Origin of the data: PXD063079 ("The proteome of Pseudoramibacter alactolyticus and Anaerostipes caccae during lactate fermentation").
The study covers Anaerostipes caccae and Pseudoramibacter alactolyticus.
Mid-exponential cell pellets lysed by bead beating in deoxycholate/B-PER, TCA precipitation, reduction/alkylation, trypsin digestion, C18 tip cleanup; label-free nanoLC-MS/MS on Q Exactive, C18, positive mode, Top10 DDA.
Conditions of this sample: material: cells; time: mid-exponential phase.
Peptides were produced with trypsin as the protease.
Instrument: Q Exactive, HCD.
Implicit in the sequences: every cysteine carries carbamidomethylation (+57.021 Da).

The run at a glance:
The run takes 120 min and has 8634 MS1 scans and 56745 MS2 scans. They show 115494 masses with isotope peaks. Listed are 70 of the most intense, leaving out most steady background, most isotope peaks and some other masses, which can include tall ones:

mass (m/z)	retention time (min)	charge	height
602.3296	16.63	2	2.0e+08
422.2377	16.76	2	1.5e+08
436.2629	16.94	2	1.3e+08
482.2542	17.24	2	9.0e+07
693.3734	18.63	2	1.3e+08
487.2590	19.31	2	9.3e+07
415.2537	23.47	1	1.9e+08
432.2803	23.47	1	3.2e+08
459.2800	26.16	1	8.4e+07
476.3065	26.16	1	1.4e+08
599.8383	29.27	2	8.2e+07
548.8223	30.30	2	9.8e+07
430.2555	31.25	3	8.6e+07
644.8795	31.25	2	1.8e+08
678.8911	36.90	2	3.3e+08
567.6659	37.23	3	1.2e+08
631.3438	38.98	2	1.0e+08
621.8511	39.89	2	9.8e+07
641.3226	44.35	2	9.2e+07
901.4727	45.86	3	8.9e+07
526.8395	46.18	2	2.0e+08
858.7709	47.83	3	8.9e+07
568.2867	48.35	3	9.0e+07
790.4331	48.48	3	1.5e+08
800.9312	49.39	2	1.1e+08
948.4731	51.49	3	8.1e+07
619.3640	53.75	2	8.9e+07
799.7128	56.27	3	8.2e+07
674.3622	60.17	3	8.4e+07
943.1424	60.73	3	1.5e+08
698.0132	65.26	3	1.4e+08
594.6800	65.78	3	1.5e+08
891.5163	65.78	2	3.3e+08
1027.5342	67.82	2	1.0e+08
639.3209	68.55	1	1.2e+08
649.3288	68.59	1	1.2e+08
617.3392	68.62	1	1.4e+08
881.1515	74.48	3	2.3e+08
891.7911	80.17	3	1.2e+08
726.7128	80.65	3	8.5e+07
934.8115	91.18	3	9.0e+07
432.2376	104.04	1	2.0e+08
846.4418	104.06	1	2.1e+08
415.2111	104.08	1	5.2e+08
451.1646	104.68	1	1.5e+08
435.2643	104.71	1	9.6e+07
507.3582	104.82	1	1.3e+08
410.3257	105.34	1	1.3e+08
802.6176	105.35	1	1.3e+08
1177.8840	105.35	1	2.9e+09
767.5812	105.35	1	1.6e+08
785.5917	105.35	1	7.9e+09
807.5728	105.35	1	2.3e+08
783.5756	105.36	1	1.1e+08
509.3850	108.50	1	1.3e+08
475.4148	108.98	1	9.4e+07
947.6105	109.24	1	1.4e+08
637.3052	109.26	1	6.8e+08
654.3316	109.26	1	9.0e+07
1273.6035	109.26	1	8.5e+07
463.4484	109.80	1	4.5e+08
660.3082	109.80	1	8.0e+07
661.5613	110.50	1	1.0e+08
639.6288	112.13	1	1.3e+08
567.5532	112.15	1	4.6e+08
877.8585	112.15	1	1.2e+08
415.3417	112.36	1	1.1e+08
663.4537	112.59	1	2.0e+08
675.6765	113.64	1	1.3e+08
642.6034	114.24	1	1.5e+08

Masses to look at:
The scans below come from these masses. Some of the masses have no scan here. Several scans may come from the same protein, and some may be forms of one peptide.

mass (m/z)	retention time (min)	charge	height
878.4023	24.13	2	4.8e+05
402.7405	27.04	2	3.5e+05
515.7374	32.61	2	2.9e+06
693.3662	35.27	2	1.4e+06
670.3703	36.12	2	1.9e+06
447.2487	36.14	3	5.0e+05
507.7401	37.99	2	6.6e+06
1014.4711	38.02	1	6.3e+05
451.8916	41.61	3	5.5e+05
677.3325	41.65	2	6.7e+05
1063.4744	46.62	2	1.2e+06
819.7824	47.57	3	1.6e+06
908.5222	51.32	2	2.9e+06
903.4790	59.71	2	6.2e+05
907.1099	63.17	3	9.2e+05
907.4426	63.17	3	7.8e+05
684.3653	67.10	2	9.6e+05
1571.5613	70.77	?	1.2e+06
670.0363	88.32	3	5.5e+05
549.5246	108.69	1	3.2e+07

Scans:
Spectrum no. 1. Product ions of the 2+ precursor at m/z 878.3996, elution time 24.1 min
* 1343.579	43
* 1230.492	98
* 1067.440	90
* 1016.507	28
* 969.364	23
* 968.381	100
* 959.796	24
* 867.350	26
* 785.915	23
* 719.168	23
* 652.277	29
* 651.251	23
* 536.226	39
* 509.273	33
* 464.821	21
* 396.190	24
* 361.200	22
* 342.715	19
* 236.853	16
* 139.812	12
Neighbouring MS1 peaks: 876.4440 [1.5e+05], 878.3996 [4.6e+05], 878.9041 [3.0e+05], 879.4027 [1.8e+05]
Peak identities: 536.23 (y5), 651.25 (y6), 968.38 (y9), 1067.44 (y10), 1230.49 (y11), 1343.58 (y12), 396.19 (b5-NH3), 509.27 (b6-NH3)
Proposed sequence: AVAGNLYVTTDDGSCGR, strong

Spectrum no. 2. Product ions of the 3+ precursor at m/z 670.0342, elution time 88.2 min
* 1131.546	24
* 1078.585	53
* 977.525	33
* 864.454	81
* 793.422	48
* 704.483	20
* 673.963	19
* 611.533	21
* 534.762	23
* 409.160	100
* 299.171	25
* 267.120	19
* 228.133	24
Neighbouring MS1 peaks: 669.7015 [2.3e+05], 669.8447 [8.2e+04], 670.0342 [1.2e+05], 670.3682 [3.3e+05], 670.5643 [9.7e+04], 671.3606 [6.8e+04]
Peak identities: 793.42 (y6), 864.45 (y7), 1078.59 (y9), 228.13 (b2), 299.17 (b3)
Proposed sequence: VQAAADLLFTIANYLVER selected as M+1, strong

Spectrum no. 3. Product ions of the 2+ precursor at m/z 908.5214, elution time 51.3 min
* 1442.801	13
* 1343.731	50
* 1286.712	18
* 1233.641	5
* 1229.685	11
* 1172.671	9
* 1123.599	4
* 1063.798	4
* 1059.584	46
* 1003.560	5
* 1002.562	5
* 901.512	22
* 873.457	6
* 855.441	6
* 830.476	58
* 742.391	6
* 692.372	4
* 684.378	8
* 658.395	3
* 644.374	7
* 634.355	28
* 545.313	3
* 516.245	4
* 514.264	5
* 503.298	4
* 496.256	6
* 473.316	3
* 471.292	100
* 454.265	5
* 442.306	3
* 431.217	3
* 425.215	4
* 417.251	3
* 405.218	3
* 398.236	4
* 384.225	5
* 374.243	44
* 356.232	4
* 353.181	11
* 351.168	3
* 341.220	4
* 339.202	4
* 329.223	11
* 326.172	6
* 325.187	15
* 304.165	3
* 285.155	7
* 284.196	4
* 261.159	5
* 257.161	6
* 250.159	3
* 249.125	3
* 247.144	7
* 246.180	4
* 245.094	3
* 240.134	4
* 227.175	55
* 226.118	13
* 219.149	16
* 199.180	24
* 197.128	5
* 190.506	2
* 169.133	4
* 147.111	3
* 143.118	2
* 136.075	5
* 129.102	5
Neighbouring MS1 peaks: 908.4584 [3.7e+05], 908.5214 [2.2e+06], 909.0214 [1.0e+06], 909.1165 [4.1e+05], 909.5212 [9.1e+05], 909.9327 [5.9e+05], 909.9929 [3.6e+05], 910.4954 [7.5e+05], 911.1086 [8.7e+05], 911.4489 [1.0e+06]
Peak identities: 147.11 (y1), 246.18 (y2), 471.29 (y4), 634.36 (y5), 830.48 (y7), 901.51 (y8), 1002.56 (y9), 1059.58 (y10), 1172.67 (y11), 1229.69 (y12), 1286.71 (y13), 1343.73 (y14), 227.18 (b2), 374.24 (b3), 473.32 (b4), 644.37 (b7), 1442.80 (b15), 129.10 (y1-H2O), 454.27 (y4-NH3), 356.23 (b3-H2O), 199.18 (a2), 169.13 (int(PV-CO)), 197.13 (int(PV)), 219.15 (int(FV-CO)), 226.12 (int(PQ)), 247.14 (int(FV)), 261.16 (int(LF)), 285.16 (int(GGGL)), 304.17 (int(FVG)), 325.19 (int(PQV)), 417.25 (int(LFVG)), 136.08 (imm(Y)), 1003.56 (y9 isotope)
Proposed sequence: LLFVGGGLGTAPVYPQVK, very strong

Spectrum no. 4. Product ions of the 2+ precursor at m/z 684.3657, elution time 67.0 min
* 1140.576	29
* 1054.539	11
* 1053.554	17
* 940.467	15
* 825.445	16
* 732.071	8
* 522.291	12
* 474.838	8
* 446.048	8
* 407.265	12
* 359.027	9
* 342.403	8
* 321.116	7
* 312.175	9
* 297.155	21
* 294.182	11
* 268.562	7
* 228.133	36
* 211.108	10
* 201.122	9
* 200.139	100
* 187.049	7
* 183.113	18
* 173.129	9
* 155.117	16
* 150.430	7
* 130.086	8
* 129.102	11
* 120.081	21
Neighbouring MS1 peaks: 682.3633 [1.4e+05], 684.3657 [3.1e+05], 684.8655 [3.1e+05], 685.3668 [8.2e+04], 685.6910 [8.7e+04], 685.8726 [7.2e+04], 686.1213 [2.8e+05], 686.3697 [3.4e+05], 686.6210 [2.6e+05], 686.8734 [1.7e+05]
Peak identities: 294.18 (y2), 407.27 (y3), 522.29 (y4), 825.45 (y7), 940.47 (y8), 1053.55 (y9), 1140.58 (y10), 228.13 (b2), 129.10 (y1-H2O), 130.09 (y1-NH3), 211.11 (b2-NH3), 297.16 (b3-H2O), 200.14 (a2), 173.13 (int(LS-CO)), 183.11 (int(LS-H2O)), 201.12 (int(LS)), 120.08 (imm(F))
Proposed sequence: NLSLDGFVDLFK, very strong

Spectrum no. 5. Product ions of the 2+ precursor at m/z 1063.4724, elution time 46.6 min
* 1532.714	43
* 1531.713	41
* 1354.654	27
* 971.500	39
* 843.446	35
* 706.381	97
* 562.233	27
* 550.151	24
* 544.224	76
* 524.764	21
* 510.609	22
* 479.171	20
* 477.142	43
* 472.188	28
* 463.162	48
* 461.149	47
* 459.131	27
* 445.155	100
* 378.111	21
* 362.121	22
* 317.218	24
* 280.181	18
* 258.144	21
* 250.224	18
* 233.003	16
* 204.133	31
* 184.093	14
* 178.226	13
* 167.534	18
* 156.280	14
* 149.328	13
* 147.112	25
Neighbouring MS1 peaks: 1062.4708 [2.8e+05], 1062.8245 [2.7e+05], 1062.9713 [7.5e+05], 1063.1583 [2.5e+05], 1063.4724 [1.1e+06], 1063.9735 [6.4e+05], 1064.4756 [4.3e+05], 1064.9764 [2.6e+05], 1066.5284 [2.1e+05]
Peak identities: 147.11 (y1), 204.13 (y2), 317.22 (y3), 706.38 (y6), 843.45 (y7), 1531.71 (y14), 1532.71 (y14 isotope)
Proposed sequence: CAFTIGCIDEGGHPEYLGK selected as M+2, moderate

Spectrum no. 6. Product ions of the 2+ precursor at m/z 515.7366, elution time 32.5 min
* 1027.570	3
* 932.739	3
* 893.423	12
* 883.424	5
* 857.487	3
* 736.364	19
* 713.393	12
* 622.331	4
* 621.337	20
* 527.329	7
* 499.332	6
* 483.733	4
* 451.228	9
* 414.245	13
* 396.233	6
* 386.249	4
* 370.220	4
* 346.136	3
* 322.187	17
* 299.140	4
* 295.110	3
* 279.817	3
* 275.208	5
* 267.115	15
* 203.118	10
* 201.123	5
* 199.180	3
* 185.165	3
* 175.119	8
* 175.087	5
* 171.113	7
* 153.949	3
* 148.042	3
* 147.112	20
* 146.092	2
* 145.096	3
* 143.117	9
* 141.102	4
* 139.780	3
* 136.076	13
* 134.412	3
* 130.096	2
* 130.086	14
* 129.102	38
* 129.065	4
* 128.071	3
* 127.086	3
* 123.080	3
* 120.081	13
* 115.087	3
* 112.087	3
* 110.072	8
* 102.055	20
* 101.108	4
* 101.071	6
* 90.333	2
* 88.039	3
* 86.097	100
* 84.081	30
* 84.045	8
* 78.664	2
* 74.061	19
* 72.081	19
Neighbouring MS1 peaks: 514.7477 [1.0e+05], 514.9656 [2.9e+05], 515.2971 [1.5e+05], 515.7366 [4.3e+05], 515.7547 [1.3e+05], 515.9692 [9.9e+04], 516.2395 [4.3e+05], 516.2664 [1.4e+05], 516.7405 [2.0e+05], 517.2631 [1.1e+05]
Peak identities: 175.12 (y1), 322.19 (y2), 451.23 (y3), 621.34 (y5), 736.36 (y6), 883.42 (y7), 295.11 (b2), 346.14 (b3-CH4SO), 267.12 (a2), 483.73 (prec-CH4SO(2+)), 84.05 (imm(E-H2O)), 86.10 (imm(L/I)), 88.04 (imm(D)), 102.06 (imm(E)), 112.09 (imm(R-NH3)), 120.08 (imm(F))
Proposed sequence: M[+15.9949]FDGIEFR, very strong

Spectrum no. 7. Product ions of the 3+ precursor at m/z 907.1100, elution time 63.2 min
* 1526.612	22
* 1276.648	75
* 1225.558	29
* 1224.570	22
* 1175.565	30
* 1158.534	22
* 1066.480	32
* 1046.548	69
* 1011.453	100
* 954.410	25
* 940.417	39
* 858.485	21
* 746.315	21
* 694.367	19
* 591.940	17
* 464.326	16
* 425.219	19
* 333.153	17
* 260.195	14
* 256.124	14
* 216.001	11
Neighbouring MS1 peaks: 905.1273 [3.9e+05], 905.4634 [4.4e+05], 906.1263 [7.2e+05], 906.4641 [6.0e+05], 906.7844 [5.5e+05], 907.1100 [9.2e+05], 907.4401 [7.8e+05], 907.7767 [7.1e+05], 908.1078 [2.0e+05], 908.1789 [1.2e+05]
Peak identities: 858.49 (y8), 1046.55 (y10), 1276.65 (y12), 940.42 (b9), 1011.45 (b10), 1158.53 (b11)
Proposed sequence: APHLDGDYAAFGQVTEGMDVVDAIVK selected as M+1, weak

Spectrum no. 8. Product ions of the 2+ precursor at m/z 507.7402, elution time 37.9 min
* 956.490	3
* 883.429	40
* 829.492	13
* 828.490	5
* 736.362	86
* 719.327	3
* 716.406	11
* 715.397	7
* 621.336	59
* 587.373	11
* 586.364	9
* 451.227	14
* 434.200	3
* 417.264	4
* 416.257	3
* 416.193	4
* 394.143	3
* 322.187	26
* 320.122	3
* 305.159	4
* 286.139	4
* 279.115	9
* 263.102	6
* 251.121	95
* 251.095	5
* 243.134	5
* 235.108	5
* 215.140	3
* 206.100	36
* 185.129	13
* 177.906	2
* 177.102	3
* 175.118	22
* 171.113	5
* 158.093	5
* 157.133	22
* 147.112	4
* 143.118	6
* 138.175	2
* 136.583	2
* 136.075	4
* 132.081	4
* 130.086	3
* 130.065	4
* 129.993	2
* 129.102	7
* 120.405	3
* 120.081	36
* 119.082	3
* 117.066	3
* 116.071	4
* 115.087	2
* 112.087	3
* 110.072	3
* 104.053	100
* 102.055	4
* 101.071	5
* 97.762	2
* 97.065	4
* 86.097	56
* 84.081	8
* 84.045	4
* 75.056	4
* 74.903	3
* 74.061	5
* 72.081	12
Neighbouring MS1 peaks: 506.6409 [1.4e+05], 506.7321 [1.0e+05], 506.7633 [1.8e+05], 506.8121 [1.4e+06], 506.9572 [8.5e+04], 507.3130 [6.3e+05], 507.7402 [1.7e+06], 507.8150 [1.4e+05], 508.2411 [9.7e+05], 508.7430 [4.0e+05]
Against scan 6, this peptide measures about 15.99 Da lighter. Recurring here: scan 6's y1, y2, y3, y5, y6 and y7. Shifted by that mass: that scan's b2 to 279.12.
Peak identities: 175.12 (y1), 322.19 (y2), 451.23 (y3), 621.34 (y5), 736.36 (y6), 883.43 (y7), 279.12 (b2), 394.14 (b3), 158.09 (y1-NH3), 305.16 (y2-NH3), 434.20 (y3-NH3), 719.33 (y6-NH3), 251.12 (a2), 143.12 (int(GI-CO)), 171.11 (int(GI)), 215.14 (int(IE-CO)), 235.11 (int(FD-CO)), 243.13 (int(IE)), 263.10 (int(FD)), 286.14 (int(DGI)), 320.12 (int(FDG)), 84.05 (imm(E-H2O)), 86.10 (imm(L/I)), 102.06 (imm(E)), 104.05 (imm(M)), 112.09 (imm(R-NH3)), 120.08 (imm(F))
Proposed sequence: MFDGIEFR, very strong

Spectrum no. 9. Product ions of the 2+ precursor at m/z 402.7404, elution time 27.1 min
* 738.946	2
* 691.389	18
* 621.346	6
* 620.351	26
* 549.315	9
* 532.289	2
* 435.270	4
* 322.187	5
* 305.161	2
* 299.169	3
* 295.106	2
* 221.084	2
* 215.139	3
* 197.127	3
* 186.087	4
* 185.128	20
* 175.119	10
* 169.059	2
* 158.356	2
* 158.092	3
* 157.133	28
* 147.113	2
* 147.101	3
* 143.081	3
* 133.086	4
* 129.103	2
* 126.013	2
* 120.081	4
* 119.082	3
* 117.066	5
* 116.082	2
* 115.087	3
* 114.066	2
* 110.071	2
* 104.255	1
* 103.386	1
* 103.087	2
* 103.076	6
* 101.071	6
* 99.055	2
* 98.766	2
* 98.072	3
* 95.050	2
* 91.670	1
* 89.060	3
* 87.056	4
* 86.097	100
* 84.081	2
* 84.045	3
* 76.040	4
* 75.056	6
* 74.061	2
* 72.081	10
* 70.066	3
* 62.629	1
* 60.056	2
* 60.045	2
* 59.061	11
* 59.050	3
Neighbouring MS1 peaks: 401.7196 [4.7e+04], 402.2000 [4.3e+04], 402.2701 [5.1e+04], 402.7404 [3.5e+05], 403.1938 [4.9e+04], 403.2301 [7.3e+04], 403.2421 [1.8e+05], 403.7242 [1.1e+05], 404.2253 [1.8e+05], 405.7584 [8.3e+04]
Peak identities: 175.12 (y1), 322.19 (y2), 435.27 (y3), 549.32 (y4), 620.35 (y5), 691.39 (y6), 185.13 (b2), 158.09 (y1-NH3), 305.16 (y2-NH3), 532.29 (y4-NH3), 157.13 (a2), 115.09 (int(AA-CO)), 143.08 (int(AA)), 186.09 (int(AN)), 299.17 (int(ANI)), 86.10 (imm(L/I)), 87.06 (imm(N)), 120.08 (imm(F))
Proposed sequence: LAANIFR, very strong

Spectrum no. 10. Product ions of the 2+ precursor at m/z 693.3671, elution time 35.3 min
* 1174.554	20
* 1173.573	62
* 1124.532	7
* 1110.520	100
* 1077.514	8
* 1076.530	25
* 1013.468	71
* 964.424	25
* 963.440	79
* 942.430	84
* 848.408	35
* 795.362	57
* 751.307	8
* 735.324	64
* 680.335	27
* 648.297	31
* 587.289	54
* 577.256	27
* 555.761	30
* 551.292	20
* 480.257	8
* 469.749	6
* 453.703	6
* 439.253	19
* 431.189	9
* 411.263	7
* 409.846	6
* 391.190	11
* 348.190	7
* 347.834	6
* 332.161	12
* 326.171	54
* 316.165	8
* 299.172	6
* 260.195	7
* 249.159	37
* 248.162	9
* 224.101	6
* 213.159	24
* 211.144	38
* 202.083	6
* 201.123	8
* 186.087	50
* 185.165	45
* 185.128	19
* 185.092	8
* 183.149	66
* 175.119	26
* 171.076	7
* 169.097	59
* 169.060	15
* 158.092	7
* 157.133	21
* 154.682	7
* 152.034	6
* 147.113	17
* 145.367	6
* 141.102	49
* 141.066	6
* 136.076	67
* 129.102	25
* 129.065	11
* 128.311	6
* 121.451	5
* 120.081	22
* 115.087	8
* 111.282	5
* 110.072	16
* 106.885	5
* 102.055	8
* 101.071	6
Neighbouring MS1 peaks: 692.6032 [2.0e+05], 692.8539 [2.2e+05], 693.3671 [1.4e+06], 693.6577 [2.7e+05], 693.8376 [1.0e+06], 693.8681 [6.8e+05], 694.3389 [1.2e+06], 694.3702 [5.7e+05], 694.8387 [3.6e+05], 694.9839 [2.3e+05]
Peak identities: 175.12 (y1), 391.19 (y3), 577.26 (y5), 648.30 (y6), 735.32 (y7), 848.41 (y8), 963.44 (y9), 1076.53 (y10), 1173.57 (y11), 587.29 (y11(2+)), 213.16 (b2), 158.09 (y1-NH3), 185.17 (a2), 326.17 (int(PLD)), 439.25 (int(LPLD)), 102.06 (imm(E))
Proposed sequence: VLPLDLSAGESER, very strong
Probably co-isolated: LYPAFDEAYAAR, 2+, precursor 693.84. Ions: 480.26 (y4), 551.29 (y5), 680.34 (y6), 795.36 (y7), 942.43 (y8), 1013.47 (y9), 1110.52 (y10)

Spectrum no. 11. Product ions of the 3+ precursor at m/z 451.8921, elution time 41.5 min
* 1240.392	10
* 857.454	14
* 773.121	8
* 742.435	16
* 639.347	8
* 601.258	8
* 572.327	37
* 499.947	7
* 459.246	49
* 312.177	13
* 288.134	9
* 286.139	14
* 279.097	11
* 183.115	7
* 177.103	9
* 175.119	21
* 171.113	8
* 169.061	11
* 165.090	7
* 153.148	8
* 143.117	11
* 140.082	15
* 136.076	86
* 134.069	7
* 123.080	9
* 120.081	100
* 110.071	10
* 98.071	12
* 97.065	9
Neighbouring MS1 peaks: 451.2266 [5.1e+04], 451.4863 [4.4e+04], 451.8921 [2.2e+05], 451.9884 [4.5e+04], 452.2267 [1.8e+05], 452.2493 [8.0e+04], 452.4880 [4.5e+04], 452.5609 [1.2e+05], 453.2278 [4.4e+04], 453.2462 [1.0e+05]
Peak identities: 175.12 (y1), 312.18 (y2), 459.25 (y3), 572.33 (y4), 742.44 (y6), 857.45 (y7), 169.06 (b2-H2O), 143.12 (int(GL-CO)), 171.11 (int(GL)), 279.10 (int(YD)), 286.14 (int(DGL)), 110.07 (imm(H)), 120.08 (imm(F)), 136.08 (imm(Y))
Proposed sequence: EGFYDGLIFHR, very strong

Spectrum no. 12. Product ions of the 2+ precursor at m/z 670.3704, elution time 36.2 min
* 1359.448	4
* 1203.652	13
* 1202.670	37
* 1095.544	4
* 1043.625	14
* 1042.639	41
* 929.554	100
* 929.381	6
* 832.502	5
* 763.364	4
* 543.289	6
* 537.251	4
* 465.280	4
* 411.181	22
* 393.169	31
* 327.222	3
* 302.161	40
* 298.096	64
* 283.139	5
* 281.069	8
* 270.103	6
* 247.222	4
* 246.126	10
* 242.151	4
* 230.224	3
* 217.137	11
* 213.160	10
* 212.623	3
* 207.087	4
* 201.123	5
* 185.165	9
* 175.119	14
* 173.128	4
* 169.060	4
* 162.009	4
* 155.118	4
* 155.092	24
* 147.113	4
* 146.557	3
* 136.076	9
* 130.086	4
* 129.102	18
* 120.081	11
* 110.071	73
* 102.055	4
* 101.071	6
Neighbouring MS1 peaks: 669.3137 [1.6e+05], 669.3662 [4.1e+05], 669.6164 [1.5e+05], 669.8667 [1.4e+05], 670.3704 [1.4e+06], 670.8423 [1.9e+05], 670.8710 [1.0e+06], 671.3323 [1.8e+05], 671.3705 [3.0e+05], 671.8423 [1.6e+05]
Peak identities: 175.12 (y1), 832.50 (y7), 929.55 (y8), 465.28 (y8(2+)), 1042.64 (y9), 1202.67 (y10), 298.10 (b2), 411.18 (b3), 393.17 (b3-H2O), 270.10 (a2), 185.17 (int(IV-CO)), 213.16 (int(IV)), 283.14 (int(PGQ)), 543.29 (int(PGQFL)), 101.07 (imm(Q)), 110.07 (imm(H)), 120.08 (imm(F))
Proposed sequence: HCLPGQFLIVR, very strong

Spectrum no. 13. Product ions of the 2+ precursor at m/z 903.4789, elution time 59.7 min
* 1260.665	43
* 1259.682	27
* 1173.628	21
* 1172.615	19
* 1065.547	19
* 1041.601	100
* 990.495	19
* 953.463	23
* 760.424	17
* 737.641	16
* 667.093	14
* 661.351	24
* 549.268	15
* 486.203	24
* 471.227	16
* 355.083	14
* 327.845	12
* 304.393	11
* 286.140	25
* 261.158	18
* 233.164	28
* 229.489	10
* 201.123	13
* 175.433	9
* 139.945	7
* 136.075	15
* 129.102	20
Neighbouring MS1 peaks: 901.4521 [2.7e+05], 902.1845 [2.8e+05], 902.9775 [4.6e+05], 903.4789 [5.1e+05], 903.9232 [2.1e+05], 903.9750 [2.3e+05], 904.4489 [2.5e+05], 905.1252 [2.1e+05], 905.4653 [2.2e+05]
Peak identities: 661.35 (y7), 760.42 (y8), 1041.60 (y11), 1172.62 (y12), 1259.68 (y13), 286.14 (b3), 129.10 (y1-H2O), 1173.63 (y12 isotope)
Proposed sequence: GDLFLSMPAIVGASGIEK selected as M+1, strong

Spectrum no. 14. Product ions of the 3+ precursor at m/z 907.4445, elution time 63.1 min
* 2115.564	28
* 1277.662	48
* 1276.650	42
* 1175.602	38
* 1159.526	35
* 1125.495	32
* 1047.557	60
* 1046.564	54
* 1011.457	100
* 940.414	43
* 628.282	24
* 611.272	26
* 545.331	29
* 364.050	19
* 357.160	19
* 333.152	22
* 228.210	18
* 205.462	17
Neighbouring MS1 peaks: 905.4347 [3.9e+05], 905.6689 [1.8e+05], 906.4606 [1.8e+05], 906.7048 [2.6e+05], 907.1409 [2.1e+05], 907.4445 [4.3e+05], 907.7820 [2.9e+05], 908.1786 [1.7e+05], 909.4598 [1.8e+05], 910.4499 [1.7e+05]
Peak identities: 545.33 (y5), 1046.56 (y10), 1175.60 (y11), 1276.65 (y12), 940.41 (b9), 1011.46 (b10), 1277.66 (y12 isotope)
Proposed sequence: APHLDGDYAAFGQVTEGMDVVDAIVK selected as M+2, weak

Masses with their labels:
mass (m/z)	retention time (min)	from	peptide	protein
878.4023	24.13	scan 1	AVAGNLYVTTDDGSCGR	Ferredoxin--NADP+ reductase, subunit alpha (E6MJA7)
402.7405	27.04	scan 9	LAANIFR	Ferredoxin--NADP+ reductase, subunit alpha (E6MJA7)
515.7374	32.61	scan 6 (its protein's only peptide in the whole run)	M[+15.9949]FDGIEFR	argF (rests on one peptide)
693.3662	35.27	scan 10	VLPLDLSAGESER	ldh
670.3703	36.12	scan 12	HCLPGQFLIVR	Ferredoxin--NADP+ reductase, subunit alpha (E6MJA7)
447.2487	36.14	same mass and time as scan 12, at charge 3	HCLPGQFLIVR	Ferredoxin--NADP+ reductase, subunit alpha (E6MJA7)
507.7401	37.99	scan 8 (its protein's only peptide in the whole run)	MFDGIEFR	argF (rests on one peptide)
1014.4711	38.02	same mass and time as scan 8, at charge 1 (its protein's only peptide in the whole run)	MFDGIEFR	argF (rests on one peptide)
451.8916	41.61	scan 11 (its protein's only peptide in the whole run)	EGFYDGLIFHR	Peptidyl-prolyl cis-trans isomerase (E6MEL8) (rests on one peptide)
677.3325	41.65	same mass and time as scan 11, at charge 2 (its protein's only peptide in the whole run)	EGFYDGLIFHR	Peptidyl-prolyl cis-trans isomerase (E6MEL8) (rests on one peptide)
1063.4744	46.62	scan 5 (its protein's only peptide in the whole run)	CAFTIGCIDEGGHPEYLGK selected as M+2 (uncertain)	argF, if the peptide is right (rests on one peptide)
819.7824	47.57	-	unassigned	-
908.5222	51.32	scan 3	LLFVGGGLGTAPVYPQVK	Ferredoxin--NADP+ reductase, subunit alpha (E6MJA7)
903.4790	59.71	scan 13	GDLFLSMPAIVGASGIEK selected as M+1	ldh
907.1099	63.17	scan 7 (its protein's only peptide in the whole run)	APHLDGDYAAFGQVTEGMDVVDAIVK selected as M+1 (uncertain)	Peptidyl-prolyl cis-trans isomerase (E6MEL8), if the peptide is right (rests on one peptide)
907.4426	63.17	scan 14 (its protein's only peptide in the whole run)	APHLDGDYAAFGQVTEGMDVVDAIVK selected as M+2 (uncertain)	Peptidyl-prolyl cis-trans isomerase (E6MEL8), if the peptide is right (rests on one peptide)
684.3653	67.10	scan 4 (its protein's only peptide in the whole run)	NLSLDGFVDLFK	Methyltransferase domain protein (E6MFT5) (rests on one peptide)
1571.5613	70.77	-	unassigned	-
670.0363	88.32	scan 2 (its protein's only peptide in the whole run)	VQAAADLLFTIANYLVER selected as M+1	ATPase/histidine kinase/DNA gyrase B/HSP90 domain protein (E6MIW5) (rests on one peptide)
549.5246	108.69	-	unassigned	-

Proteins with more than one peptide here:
- Scans 1, 3, 9 and 12: 4 peptides of Ferredoxin--NADP+ reductase, subunit alpha (HMP0721_2092, E6MJA7). These scans cover residues 10-16, 27-37, 108-125 and 154-170 of its 295 residues.
- Scans 10 and 13: 2 peptides of L-lactate dehydrogenase (ldh, E6MHG5). These scans cover residues 270-300 of its 317 residues.